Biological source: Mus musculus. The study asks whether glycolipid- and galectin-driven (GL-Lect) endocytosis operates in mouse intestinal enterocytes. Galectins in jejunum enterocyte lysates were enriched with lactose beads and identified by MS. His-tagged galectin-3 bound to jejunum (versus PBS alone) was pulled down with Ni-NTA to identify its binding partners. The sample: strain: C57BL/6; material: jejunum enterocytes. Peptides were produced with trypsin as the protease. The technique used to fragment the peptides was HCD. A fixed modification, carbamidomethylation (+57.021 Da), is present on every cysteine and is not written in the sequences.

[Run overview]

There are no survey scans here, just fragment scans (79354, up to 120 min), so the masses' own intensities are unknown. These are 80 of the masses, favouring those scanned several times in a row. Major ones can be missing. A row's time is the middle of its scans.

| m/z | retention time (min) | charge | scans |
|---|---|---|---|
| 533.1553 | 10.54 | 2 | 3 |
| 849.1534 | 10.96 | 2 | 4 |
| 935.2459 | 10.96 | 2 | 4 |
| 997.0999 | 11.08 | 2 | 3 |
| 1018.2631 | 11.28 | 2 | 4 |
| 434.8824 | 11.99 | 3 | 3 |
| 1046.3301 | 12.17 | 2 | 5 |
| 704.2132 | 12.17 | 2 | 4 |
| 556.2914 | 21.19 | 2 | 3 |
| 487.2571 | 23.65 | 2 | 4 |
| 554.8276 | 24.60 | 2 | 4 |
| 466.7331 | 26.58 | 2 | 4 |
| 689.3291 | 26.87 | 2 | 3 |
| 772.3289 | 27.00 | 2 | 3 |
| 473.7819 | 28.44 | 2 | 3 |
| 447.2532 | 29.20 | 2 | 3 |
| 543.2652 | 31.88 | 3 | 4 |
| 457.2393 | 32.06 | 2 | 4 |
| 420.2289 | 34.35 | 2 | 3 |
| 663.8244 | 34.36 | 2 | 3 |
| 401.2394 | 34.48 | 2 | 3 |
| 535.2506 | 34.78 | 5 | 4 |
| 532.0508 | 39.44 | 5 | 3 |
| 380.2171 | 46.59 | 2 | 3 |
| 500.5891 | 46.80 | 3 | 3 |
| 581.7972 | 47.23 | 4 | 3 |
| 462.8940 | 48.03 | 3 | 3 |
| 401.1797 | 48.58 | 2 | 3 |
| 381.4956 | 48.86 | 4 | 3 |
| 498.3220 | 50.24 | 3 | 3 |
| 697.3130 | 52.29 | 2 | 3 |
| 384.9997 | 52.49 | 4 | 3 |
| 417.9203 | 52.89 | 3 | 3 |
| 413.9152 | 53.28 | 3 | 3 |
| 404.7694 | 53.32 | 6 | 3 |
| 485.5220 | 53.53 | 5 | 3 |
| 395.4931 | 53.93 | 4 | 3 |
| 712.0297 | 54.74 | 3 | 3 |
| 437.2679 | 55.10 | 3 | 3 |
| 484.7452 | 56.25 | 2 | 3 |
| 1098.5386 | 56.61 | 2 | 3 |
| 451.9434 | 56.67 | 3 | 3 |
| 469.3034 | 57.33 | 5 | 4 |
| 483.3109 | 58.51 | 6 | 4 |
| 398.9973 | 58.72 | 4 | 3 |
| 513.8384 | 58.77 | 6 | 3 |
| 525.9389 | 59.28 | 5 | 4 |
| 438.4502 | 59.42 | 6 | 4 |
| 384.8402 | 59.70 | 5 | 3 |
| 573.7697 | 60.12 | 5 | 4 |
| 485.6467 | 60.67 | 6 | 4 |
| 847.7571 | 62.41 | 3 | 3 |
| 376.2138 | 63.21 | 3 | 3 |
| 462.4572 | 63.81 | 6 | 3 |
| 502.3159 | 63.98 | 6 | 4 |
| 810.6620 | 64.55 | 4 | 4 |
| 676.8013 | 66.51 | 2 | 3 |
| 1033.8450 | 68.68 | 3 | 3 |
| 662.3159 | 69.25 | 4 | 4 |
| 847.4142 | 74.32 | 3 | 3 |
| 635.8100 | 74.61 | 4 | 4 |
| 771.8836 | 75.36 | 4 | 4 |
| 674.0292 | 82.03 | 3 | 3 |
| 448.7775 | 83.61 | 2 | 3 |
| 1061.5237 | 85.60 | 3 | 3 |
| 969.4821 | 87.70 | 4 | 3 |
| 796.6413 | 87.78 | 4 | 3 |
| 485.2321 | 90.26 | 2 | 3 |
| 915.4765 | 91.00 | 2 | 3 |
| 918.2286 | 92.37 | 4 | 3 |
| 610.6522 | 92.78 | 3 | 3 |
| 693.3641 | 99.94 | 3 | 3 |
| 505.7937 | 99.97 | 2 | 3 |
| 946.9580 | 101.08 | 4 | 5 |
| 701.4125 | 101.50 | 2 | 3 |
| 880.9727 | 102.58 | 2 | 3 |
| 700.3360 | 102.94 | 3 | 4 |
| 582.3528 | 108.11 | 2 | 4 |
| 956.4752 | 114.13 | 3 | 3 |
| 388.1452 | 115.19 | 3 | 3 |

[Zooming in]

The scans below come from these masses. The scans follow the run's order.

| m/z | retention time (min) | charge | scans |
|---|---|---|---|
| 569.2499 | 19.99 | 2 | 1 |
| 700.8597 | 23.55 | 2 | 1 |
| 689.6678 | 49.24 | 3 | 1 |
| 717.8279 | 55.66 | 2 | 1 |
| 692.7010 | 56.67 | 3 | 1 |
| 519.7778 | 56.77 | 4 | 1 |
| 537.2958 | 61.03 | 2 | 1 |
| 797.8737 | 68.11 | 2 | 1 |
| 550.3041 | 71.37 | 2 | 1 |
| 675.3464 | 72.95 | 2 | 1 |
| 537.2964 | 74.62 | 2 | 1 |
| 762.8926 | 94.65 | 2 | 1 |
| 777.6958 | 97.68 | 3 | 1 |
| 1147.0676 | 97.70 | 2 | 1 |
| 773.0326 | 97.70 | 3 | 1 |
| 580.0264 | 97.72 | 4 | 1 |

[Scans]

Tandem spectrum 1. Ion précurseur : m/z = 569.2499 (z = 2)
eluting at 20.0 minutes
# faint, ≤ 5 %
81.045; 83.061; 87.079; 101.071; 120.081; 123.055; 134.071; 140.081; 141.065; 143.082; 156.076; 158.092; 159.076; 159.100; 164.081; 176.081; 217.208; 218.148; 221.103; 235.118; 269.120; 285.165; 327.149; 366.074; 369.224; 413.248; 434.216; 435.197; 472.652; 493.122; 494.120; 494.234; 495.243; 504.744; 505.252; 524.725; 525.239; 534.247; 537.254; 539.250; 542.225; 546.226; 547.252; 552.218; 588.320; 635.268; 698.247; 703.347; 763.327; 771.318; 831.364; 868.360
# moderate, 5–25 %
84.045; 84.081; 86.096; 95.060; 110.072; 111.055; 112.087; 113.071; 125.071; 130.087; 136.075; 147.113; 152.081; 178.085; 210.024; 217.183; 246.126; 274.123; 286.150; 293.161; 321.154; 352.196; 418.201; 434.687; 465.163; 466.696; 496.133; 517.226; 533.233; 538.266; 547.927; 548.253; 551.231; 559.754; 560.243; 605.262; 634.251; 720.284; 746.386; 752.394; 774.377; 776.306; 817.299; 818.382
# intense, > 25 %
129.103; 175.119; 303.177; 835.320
Rank 1: (ac)-YRQDDDQR
Est. probability: 0.80
Identified fragments: y2 (303.177), b6 (835.320), y1 (175.119), parent-H2O++ (560.243), b5 (720.284), y6 (776.306), b4 (605.262), immonium R-NH3 (112.087), y4 (533.233), b6-H2O (817.299), y3 (418.201), a1 (178.085), y2-NH3 (286.150), immonium Y (136.075), immonium Q-NH3 (84.045), immonium Q (101.071), y1-NH3 (158.092), y2-H2O (285.165)

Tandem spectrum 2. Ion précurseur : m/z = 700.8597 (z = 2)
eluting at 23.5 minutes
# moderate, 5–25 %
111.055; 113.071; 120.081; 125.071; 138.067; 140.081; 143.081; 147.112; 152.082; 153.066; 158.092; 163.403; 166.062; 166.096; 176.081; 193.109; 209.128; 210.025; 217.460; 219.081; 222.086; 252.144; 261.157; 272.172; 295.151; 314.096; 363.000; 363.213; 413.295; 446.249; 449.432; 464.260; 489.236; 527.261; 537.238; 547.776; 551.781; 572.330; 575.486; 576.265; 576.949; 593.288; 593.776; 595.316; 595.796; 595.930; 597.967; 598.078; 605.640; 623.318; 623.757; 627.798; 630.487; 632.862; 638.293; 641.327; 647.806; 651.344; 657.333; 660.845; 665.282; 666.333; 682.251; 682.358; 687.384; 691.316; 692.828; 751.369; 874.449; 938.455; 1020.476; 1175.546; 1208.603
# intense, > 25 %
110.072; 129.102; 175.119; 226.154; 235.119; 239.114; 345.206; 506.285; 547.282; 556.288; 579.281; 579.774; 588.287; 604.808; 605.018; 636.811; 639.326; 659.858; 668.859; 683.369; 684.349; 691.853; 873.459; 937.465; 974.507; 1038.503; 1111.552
Rank 1: KPHTWLTQM(ox)SR
Est. probability: 0.99
Identified fragments: parent-CH4SO++ (668.859), y9++ (588.287), parent-H2O++ (691.853), y9-H2O++ (579.281), y1 (175.119), y8 (1038.503), immonium H (110.072), y10++ (636.811), y7 (937.465), b2 (226.154), b8-H2O (974.507), y9-CH4SO++ (556.288), y7-CH4SO (873.459), b3-H2O (345.206), y9-NH3++ (579.774), y10-CH4SO++ (604.808), y9 (1175.546), y10-H2O++ (627.798), y5 (638.293), y6 (751.369), b3 (363.213), b2-NH3 (209.128), y1-NH3 (158.092), b4-H2O (446.249), b4 (464.260), b10-H2O (1208.603), y4 (537.238), y8-H2O (1020.476)

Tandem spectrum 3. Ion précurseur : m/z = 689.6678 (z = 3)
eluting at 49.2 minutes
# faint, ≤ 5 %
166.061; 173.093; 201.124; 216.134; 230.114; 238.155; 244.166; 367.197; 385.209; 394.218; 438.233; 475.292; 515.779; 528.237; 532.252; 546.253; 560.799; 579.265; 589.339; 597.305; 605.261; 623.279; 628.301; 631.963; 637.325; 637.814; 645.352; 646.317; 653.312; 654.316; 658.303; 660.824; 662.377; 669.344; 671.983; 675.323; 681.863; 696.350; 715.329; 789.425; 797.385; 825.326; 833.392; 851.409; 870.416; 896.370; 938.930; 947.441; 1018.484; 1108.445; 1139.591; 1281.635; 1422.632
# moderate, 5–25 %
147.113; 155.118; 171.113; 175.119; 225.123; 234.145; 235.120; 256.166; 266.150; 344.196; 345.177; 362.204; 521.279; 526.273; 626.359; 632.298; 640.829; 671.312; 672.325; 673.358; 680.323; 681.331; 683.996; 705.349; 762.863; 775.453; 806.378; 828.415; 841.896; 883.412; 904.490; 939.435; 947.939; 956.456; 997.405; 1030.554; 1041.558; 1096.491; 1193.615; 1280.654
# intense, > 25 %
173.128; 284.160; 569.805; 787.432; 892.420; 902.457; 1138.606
Rank 1: (ac)-LQTASDESYKDPTNIQSK
Est. probability: 0.80
Identified fragments: y16++ (892.420), y7 (787.432), b2 (284.160), y8 (902.457), y15++ (841.896), y14++ (806.378), y17-NH3++ (947.939), y2 (234.145), y3 (362.204), b2-H2O (266.150), y9 (1030.554), y12++ (705.349), y1 (147.113), a2 (256.166), y17++ (956.456), y3-NH3 (345.177), y16-H2O++ (883.412), parent-NH3+++ (683.996), y3-H2O (344.196), y11 (1280.654), y11++ (640.829), y10 (1193.615), y6-NH3 (673.358), y13++ (762.863), y3-NH3++ (173.093), b6 (658.303), y12-H2O++ (696.350), y4 (475.292), y17-H2O++ (947.441), b3 (385.209), b3-H2O (367.197), internal QT (230.114), y2-H2O (216.134), y9++ (515.779), b4-H2O (438.233), y7++ (394.218)

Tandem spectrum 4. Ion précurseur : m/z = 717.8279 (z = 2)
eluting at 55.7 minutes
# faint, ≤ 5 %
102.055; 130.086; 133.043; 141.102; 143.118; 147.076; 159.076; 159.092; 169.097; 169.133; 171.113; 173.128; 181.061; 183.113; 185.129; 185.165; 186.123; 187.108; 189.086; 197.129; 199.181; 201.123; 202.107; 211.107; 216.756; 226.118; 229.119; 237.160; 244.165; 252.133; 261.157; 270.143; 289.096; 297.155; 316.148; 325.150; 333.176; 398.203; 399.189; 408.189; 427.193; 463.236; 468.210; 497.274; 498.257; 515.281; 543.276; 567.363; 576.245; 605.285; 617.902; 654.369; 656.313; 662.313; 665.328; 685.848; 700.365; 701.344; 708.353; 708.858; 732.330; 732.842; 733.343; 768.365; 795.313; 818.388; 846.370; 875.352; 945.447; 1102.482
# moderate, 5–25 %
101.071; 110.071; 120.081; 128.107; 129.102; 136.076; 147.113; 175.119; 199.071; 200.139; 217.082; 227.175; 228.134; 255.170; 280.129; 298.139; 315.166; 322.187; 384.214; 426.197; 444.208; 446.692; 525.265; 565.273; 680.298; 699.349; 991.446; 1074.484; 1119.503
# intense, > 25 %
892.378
Rank 1: ESVQVPDDQDFR
Est. probability: 0.99
Identified fragments: y7 (892.378), internal VQ (228.134), y2 (322.187), b3-H2O (298.139), y8 (991.446), b4-H2O (426.197), b4 (444.208), y5 (680.298), internal SVQ (315.166), b2-H2O (199.071), internal VQ-CO (200.139), y4 (565.273), y1 (175.119), y9 (1119.503), b2 (217.082), y7++ (446.692), immonium Q (101.071), immonium F (120.081), b5-H2O (525.265), b3 (316.148), y9-NH3 (1102.482), b5 (543.276), internal SV (187.108), internal VP (197.129), a5 (515.281), a1 (102.055), y7-NH3 (875.352), internal VP-CO (169.133), internal SV-H2O (169.097), a2 (189.086), internal SVQ-H2O (297.155)

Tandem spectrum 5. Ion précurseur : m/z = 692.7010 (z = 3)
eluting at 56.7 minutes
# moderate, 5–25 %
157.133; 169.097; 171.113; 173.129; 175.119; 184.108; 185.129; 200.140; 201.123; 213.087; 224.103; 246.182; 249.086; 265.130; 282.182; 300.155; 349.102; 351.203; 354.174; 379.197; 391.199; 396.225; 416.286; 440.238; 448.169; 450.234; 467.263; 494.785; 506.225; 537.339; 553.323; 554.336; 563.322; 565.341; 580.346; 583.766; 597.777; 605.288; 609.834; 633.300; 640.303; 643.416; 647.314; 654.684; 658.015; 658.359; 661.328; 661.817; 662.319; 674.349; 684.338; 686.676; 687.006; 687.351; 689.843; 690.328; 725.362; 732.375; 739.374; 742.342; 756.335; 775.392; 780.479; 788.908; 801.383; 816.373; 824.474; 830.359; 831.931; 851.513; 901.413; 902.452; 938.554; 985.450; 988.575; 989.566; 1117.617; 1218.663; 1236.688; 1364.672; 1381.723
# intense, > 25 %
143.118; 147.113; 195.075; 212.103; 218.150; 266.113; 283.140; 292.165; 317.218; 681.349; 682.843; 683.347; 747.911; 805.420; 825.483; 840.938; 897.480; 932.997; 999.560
Rank 1: NPAIADIYTEHAHQVVVAK
Est. probability: 0.99
Identified fragments: y15++ (840.938), b2 (212.103), b3 (283.140), y16++ (897.480), y14++ (805.420), b3-NH3 (266.113), y13++ (747.911), internal VA-CO (143.118), y2 (218.150), y12-NH3++ iso1 (683.347), b2-NH3 (195.075), y1 (147.113), y12-NH3++ (682.843), y17++ (932.997), y3 (317.218), internal VA (171.113), internal PA (169.097), y8 (851.513), y18+++ (654.684), y9 (988.575), y7 (780.479), b3-H2O (265.130), y2-NH3 (201.123), y11++ (609.834), y4 (416.286), internal IAD (300.155), y11 (1218.663), a2 (184.108), b5 (467.263), b4 (396.225), b12-NH3++ (640.303), internal AI-CO (157.133), internal AI (185.129), y12 (1381.723), b4-NH3 (379.197), y9++ (494.785), b5-NH3 (450.234), internal PAI (282.182), y10 (1117.617), y15-H2O++ (831.931), y6 (643.416), y2-H2O (200.140)

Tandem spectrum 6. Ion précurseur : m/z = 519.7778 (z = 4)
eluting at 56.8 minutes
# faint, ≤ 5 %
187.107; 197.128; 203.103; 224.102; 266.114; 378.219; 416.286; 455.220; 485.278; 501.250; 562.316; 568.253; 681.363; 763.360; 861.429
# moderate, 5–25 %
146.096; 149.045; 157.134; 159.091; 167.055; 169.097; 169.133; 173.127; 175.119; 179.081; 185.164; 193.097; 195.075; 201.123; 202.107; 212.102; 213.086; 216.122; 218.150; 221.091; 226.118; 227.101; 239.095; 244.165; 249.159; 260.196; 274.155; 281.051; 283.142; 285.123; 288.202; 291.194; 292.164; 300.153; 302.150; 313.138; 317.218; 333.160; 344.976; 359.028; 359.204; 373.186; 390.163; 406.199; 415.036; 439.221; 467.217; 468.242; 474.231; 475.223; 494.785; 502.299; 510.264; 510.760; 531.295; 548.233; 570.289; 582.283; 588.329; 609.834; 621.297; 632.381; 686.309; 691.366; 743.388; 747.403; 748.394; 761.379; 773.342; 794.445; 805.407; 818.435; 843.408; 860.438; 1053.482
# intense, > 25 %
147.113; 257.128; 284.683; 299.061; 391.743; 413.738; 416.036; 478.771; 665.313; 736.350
Same neutral mass as scan 5, at another charge and at about the same time. Recurring here: scan 5's b3, y1, y2, y3, y4, y9++, y11++ and y14++.
Rank 1: NPAIADIYTEHAHQVVVAK
Est. probability: 0.90
Identified fragments: y1 (147.113), y12++ (691.366), y11++ (609.834), y2-NH3 (201.123), b3 (283.142), y2 (218.150), b2 (212.102), b2-NH3 (195.075), b6 (582.283), y9++ (494.785), y14++ (805.407), y3 (317.218), y4 (416.286), b3-NH3 (266.114), b4-H2O (378.219)

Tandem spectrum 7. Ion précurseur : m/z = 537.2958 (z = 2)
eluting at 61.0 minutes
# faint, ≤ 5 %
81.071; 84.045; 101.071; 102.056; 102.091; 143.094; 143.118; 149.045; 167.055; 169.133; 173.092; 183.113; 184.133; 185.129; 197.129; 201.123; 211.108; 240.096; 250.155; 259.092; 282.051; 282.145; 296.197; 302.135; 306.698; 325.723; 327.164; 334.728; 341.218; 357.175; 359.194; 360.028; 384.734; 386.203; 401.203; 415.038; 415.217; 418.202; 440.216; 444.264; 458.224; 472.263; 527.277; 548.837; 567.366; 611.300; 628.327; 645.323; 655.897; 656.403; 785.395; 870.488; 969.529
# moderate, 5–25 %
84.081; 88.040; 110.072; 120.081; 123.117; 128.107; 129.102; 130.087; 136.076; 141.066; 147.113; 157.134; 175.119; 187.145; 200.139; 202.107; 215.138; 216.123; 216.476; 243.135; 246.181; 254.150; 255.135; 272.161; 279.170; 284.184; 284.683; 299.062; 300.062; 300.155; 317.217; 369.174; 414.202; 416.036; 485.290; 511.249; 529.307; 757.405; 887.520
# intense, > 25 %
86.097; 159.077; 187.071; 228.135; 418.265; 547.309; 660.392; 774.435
Rank 1: DALNIETAVK
Est. probability: 0.99
Identified fragments: immonium L/I (86.097), b2 (187.071), a2 (159.077), y7 (774.435), y6 (660.392), y5 (547.309), internal LN (228.135), y4 (418.265), y1 (147.113), b3 (300.155), y8 (887.520), y1-H2O (129.102), y1-NH3 (130.087), y2 (246.181), y3 (317.217), y7-NH3 (757.405), internal LN-CO (200.139), a1 (88.040), immonium K-NH3 (84.081), b4 (414.202), internal IE-CO (215.138), internal AL-CO (157.134), a3 (272.161), internal IE (243.135), internal ETA (302.135), internal NIE (357.175), immonium E-H2O (84.045), internal TA (173.092), immonium E (102.056), b5 (527.277), internal IETA (415.217), b3-H2O (282.145), internal ETAV (401.203), y8++ (444.264), internal NIET (458.224), internal AL (185.129), internal LNI (341.218), y8-NH3 (870.488), a4 (386.203)

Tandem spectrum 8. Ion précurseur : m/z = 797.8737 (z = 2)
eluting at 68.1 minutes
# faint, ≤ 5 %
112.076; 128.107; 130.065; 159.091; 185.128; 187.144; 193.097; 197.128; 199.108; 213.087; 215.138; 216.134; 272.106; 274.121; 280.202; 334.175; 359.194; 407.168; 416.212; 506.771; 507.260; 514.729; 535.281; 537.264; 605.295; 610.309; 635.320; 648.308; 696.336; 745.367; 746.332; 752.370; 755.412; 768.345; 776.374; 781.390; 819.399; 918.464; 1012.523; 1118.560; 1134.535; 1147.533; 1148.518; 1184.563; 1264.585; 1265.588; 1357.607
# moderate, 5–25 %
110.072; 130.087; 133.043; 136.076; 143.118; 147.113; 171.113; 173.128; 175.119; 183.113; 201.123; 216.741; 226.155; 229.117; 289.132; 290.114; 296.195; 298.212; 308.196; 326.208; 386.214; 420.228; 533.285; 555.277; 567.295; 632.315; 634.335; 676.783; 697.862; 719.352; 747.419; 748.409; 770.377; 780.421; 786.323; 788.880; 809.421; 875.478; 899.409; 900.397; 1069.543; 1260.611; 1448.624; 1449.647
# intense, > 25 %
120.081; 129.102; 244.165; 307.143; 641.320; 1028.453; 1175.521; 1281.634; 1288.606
Rank 1: (ac)-DVEREDIEFICK
Est. probability: 0.80
Identified fragments: y2 (307.143), b9 (1175.521), b8 (1028.453), b10 (1288.606), immonium F (120.081), y1-H2O (129.102), y1 (147.113), a10 (1260.611), b6 (786.323), y3 (420.228), immonium C(cam) (133.043), y1-NH3 (130.087), y11++ (719.352), y2-H2O (289.132), y4 (567.295), b7 (899.409), a2 (229.117), y2-NH3 (290.114), b11 (1448.624), y6 (809.421), b8++ (514.729), y5 (696.336), y9++ (605.295)

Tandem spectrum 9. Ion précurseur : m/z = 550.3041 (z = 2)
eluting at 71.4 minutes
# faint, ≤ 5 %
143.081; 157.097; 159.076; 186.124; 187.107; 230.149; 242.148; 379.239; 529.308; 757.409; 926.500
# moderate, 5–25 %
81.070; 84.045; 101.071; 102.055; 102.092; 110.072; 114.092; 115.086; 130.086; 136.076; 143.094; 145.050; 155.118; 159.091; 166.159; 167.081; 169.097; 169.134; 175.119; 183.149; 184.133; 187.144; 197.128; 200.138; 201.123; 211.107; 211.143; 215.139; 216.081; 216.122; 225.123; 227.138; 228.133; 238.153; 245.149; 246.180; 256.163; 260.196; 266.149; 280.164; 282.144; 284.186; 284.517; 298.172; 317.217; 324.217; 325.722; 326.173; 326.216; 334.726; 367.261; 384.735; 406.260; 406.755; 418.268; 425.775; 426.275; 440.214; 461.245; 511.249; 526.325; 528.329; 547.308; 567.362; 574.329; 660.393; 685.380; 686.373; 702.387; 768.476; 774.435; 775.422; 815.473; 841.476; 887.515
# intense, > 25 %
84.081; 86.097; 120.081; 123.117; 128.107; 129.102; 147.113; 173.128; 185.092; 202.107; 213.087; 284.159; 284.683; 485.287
Against scan 7, this peptide measures about 26.02 Da heavier. Shared peaks include that scan's y1, y2, y3, y4, y5, y6, y7 and y8. Shifted by that mass: scan 7's b2 to 213.087, b3 to 326.173, b4 to 440.214.
Rank 1: (+26)-DALNIETAVK
Est. probability: 0.85
Identified fragments: b2 (213.087), a2 (185.092), immonium L/I (86.097), y1-H2O (129.102), immonium K-NH3 (84.081), y1 (147.113), y7 (774.435), y1-NH3 (130.086), y5 (547.308), y8 (887.515), y6 (660.393), immonium E-H2O (84.045), b3 (326.173), b4 (440.214), immonium E (102.055), y4 (418.268), y2 (246.180), a3 (298.172), y3 (317.217), y7-NH3 (757.409)

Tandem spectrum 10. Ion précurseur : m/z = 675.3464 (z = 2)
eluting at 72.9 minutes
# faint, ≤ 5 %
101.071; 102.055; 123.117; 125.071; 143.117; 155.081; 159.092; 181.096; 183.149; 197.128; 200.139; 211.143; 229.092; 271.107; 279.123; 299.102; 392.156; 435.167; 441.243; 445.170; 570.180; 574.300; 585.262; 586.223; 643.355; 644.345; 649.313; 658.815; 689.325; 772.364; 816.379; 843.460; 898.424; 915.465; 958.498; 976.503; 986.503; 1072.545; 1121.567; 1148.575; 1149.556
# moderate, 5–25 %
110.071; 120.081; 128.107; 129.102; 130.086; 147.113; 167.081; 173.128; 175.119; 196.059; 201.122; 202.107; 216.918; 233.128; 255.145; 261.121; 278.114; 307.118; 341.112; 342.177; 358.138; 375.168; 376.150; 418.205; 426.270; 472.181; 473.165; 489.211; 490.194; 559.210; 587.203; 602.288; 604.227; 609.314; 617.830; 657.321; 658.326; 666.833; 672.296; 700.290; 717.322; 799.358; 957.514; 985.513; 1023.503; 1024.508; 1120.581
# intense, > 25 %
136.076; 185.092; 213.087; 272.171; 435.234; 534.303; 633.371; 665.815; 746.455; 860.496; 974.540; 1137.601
Rank 1: DPYNNLVVYPR
Est. probability: 0.99
Identified fragments: immonium Y (136.076), y5 (633.371), y8 (974.540), y4 (534.303), y3 (435.234), y7 (860.496), y2 (272.171), a2 (185.092), b2 (213.087), y6 (746.455), y9 (1137.601), y1 (175.119), b3 (376.150), internal PY-CO (233.128), y2-NH3 (255.145), b4 (490.194), b6 (717.322), y8-NH3 (957.514), parent-NH3++ (666.833), b5-NH3 (587.203), b3-H2O (358.138), internal PYN (375.168), b6-NH3 (700.290), internal YN (278.114), internal PY (261.121), y9-NH3 (1120.581), y3-NH3 (418.205), b4-NH3 (473.165), b7-NH3 (799.358), y10++ (617.830), y10-NH3++ (609.314), internal PYNN (489.211), internal NNL (342.177), internal NLVV (426.270), b4-H2O (472.181), b7 (816.379), internal NNLV (441.243), internal YNN (392.156), internal NN (229.092), b5-H2O (586.223), a6 (689.325), b8-NH3 (898.424)

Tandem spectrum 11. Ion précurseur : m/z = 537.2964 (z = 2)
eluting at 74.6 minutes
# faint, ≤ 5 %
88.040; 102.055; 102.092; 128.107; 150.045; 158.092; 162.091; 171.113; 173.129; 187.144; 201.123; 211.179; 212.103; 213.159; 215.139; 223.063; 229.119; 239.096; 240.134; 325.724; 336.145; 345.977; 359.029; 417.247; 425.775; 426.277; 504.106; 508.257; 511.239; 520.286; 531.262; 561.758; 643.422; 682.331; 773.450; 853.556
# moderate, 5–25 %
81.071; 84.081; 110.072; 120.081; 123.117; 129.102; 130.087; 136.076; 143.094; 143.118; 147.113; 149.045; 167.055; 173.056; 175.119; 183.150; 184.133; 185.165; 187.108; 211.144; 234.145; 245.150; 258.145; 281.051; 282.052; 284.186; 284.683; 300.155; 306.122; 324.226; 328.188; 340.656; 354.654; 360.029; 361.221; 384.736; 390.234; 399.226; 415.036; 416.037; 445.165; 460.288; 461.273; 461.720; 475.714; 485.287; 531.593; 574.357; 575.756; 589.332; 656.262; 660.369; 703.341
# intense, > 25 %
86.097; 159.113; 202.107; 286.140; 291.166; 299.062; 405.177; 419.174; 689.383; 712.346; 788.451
Rank 1: DGLVDLAVGSK
Est. probability: 0.99
Identified fragments: immonium L/I (86.097), y7 (689.383), b3 (286.140), y8 (788.451), y3 (291.166), a3 (258.145), y4 (390.234), b2 (173.056), y6 (574.357), y5 (461.273), y1-H2O (129.102), y1 (147.113), internal DLA (300.155), internal VDLA (399.226), immonium K-NH3 (84.081), y1-NH3 (130.087), y2 (234.145), internal LVD (328.188), a1 (88.040)

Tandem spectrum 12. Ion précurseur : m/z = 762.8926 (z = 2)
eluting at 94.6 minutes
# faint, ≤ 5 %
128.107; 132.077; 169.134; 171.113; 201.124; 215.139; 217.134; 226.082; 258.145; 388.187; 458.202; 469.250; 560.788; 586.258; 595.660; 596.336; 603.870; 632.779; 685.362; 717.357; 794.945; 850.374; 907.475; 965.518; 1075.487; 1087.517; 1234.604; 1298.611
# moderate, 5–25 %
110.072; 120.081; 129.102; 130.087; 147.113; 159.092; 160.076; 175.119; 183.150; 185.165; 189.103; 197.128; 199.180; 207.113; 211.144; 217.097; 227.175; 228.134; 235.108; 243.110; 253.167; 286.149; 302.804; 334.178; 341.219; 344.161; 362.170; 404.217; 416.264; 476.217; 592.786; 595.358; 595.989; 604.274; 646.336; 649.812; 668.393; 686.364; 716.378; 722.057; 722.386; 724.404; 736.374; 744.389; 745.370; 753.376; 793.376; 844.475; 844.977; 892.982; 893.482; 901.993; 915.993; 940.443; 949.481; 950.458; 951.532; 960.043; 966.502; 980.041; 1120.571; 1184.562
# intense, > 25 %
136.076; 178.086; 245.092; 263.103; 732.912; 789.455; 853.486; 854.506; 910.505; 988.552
Rank 1: ILNPFFM(ox)EIAADK
Est. probability: 0.90
Identified fragments: a2 (199.180), immonium F (120.081), y1-H2O (129.102), b2 (227.175), y10++ (592.786), y10 (1184.562), y1 (147.113), y10-CH4SO (1120.571), y8 (940.443), y1-NH3 (130.087), y11++ (649.812), b3 (341.219), y4 (404.217), y7 (793.376), y6 (646.336), y11 (1298.611), y10-CH4SO++ (560.788), y7-H2O++ (388.187), y11-CH4SO (1234.604), y9 (1087.517)

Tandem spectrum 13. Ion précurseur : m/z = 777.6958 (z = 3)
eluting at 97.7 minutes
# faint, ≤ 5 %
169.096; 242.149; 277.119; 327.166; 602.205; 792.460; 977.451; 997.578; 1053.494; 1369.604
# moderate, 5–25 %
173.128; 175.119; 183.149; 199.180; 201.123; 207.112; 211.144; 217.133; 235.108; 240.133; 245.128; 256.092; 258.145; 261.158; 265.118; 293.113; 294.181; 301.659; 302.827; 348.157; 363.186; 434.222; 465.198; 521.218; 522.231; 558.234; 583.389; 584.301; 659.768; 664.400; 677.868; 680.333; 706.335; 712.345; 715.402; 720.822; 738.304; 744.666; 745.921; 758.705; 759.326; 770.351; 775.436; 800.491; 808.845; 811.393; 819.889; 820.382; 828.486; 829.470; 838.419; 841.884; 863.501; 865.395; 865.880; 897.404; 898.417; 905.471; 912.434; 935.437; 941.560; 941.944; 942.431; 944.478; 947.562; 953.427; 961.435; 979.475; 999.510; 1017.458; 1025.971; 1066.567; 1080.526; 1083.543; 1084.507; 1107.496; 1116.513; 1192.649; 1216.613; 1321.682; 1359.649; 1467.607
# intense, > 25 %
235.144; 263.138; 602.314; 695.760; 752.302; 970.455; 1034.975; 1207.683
Rank 1: VYEGSILEADCDILIPAASEK with a calcium ion in place of two protons (+37.947 Da); the site is not settled
Est. probability: 0.90
Identified fragments: y6 (602.314), a2 (235.144), y19++ (1034.975), y18++ (970.455), b2 (263.138), y8 (828.486), y20++ (1116.513), y19-H2O++ (1025.971), y7 (715.402), y17++ (941.944), y20-H2O++ (1107.496), y18-H2O++ (961.435), y15++ (841.884), y16++ (898.417), y9 (941.560), y3 (363.186), internal SI (201.123), internal YE-CO (265.118), y4 (434.222), internal YE (293.113), internal SI-CO (173.128), y6-H2O (584.301), internal PAA (240.133), b2-H2O (245.128), internal IP (211.144), y2-H2O (258.145), internal IP-CO (183.149), y6++ (301.659), b9-H2O (944.478), y11 (1216.613), y13++ (720.822), y12 (1369.604), internal PA (169.096), internal PAAS (327.166)

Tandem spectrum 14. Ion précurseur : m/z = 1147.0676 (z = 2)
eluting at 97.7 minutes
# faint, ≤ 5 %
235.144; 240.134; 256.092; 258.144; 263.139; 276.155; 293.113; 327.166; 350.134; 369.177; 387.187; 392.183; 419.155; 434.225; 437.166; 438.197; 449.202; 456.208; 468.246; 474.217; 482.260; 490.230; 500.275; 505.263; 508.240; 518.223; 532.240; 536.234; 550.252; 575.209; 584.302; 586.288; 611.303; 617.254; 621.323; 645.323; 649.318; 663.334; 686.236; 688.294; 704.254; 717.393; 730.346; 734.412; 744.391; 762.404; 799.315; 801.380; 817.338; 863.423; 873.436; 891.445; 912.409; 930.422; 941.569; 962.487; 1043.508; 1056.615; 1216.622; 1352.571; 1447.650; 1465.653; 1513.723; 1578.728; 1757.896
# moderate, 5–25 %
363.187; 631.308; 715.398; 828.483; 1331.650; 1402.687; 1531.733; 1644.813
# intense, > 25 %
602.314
Against scan 13, this peptide measures about 37.94 Da lighter. The peaks in common include that scan's b2, y3, y4, y6, y7, y8, y9 and y11. Moved by the same mass: scan 13's y12 to 1331.650.
Rank 1: VYEGSILEADCDILIPAASEK
Est. probability: 0.99
Identified fragments: y6 (602.314), y7 (715.398), y13 (1402.687), y15 (1644.813), y14 (1531.733), y8 (828.483), y12 (1331.650), b6-H2O (631.308), y3 (363.187), y4 (434.225), a2 (235.144), b5-H2O (518.223), internal YEG (350.134), y6-H2O (584.302), b2 (263.139), y11 (1216.622), internal PAASE (456.208), b6 (649.318), internal PAA (240.134), y9 (941.569), y5 (505.263), a6 (621.323), b5 (536.234), internal YE (293.113), b7-H2O (744.391), b8 (891.445), b7 (762.404), b13 (1465.653), b12 (1352.571), internal PAAS (327.166), b3 (392.183), y16 (1757.896), y2-H2O (258.144), b8-H2O (873.436), b9 (962.487), b4 (449.202), b14 (1578.728), y2 (276.155), internal EGSI (387.187), a5 (508.240), a7 (734.412), b13-H2O (1447.650), internal YEGS (437.166), y14-H2O (1513.723)

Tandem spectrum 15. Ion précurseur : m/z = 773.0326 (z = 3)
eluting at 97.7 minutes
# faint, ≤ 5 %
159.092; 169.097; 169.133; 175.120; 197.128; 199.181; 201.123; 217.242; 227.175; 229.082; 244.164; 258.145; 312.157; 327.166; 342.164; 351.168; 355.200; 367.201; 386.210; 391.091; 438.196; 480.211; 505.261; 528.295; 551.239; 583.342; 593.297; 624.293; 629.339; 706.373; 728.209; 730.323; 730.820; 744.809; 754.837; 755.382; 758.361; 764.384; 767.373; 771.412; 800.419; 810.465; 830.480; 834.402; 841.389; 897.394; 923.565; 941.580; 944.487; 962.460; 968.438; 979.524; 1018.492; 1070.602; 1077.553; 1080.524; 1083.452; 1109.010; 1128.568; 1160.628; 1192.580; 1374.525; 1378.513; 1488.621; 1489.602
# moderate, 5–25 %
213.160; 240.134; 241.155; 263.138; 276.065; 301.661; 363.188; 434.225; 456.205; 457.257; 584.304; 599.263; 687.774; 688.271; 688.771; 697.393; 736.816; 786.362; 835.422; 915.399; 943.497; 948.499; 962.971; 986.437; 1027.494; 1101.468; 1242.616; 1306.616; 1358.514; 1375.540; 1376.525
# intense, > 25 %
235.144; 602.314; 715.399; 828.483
Relative to scan 14, this peptide measures about 23.96 Da heavier. The peaks in common include scan 14's b2, y3, y4, y5, y6, y7 and y8. Shifted by that mass: scan 14's b7 to 786.362, b8 to 915.399, b9 to 986.437, b12 to 1376.525, b13 to 1489.602.
Rank 1: VYEGSILEADCDILIPAASEK and an aluminium ion in place of three protons (+23.958 Da), position not fixed by the fragments
Est. probability: 0.90
Identified fragments: y6 (602.314), y8 (828.483), a2 (235.144), y7 (715.399), b12 (1376.525), b8 (915.399), y3 (363.188), b2 (263.138), b9 (986.437), y6++ (301.661), y4 (434.225), b7 (786.362), y6-H2O (584.304), b12-H2O (1358.514), internal DC (276.065), internal PAA (240.134), internal PAASE (456.205), b10 (1101.468), y7-H2O (697.393), y5 (505.261), internal SI (201.123), y9-H2O (923.565), internal PA (169.097), internal IL (227.175), y8-H2O (810.465), internal DCD (391.091), b9-H2O (968.438), internal PAAS (327.166), y2-H2O (258.145), internal IL-CO (199.181), a7 (758.361), b13 (1489.602), b10-H2O (1083.452), b8-H2O (897.394)

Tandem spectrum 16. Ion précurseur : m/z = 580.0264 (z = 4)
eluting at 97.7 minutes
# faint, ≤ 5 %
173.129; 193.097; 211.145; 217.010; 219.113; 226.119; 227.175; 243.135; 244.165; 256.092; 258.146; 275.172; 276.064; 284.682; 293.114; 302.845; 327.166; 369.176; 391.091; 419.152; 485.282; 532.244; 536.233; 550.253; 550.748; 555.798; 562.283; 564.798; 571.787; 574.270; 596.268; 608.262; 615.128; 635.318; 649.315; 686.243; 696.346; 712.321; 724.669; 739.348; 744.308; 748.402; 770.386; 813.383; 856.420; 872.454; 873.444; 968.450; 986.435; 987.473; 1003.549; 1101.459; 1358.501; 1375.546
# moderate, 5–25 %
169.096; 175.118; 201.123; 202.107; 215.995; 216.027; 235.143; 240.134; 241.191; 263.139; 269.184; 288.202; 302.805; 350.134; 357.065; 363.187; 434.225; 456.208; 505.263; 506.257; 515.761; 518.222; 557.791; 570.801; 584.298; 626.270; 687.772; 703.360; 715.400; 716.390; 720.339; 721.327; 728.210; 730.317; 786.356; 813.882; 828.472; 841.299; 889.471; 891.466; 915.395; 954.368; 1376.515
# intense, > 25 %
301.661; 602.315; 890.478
Same neutral mass as scan 15, at another charge and at about the same time. A modification may sit on another residue here, which would move the fragments between the two sites. The peaks in common include scan 15's b12, y3, y4, y5, y6, y6++, y7 and y8.
Rank 1: VYEGSILEADCDILIPAASEK, carrying an aluminium ion in place of three protons (+23.958 Da) at an undetermined site
Est. probability: 0.90
Identified fragments: y6 (602.315), y6++ (301.661), y5 (505.263), y4 (434.225), a2 (235.143), y7 (715.400), y3 (363.187), b8 (915.395), b12 (1376.515), internal PAA (240.134), y8 (828.472), b5-H2O (518.222), y6-H2O (584.298), internal PAASE (456.208), b2 (263.139), internal YEG (350.134), b9 (986.435), internal PAAS (327.166), b6 (649.315), y2-H2O (258.146), b10 (1101.459), b12-H2O (1358.501), internal DCD (391.091), b5 (536.233)

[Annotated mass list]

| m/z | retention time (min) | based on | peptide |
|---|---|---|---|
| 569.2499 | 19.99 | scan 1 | (ac)-YRQDDDQR (uncertain) |
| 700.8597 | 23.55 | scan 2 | KPHTWLTQM(ox)SR |
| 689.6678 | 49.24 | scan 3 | (ac)-LQTASDESYKDPTNIQSK (uncertain) |
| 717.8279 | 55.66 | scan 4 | ESVQVPDDQDFR |
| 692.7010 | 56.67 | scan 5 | NPAIADIYTEHAHQVVVAK |
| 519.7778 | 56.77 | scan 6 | NPAIADIYTEHAHQVVVAK |
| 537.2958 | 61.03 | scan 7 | DALNIETAVK |
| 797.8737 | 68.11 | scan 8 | (ac)-DVEREDIEFICK (uncertain) |
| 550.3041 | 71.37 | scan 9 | (+26)-DALNIETAVK |
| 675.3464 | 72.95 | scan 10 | DPYNNLVVYPR |
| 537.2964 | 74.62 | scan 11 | DGLVDLAVGSK |
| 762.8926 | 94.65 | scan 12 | ILNPFFM(ox)EIAADK |
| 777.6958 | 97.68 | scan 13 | VYEGSILEADCDILIPAASEK + a calcium ion in place of two protons (+37.947 Da) (site open) |
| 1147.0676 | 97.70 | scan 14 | VYEGSILEADCDILIPAASEK |
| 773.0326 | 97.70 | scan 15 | VYEGSILEADCDILIPAASEK with an aluminium ion in place of three protons (+23.958 Da); the site is not settled |
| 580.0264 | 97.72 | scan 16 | VYEGSILEADCDILIPAASEK with an aluminium ion in place of three protons (+23.958 Da) (unlocalised) |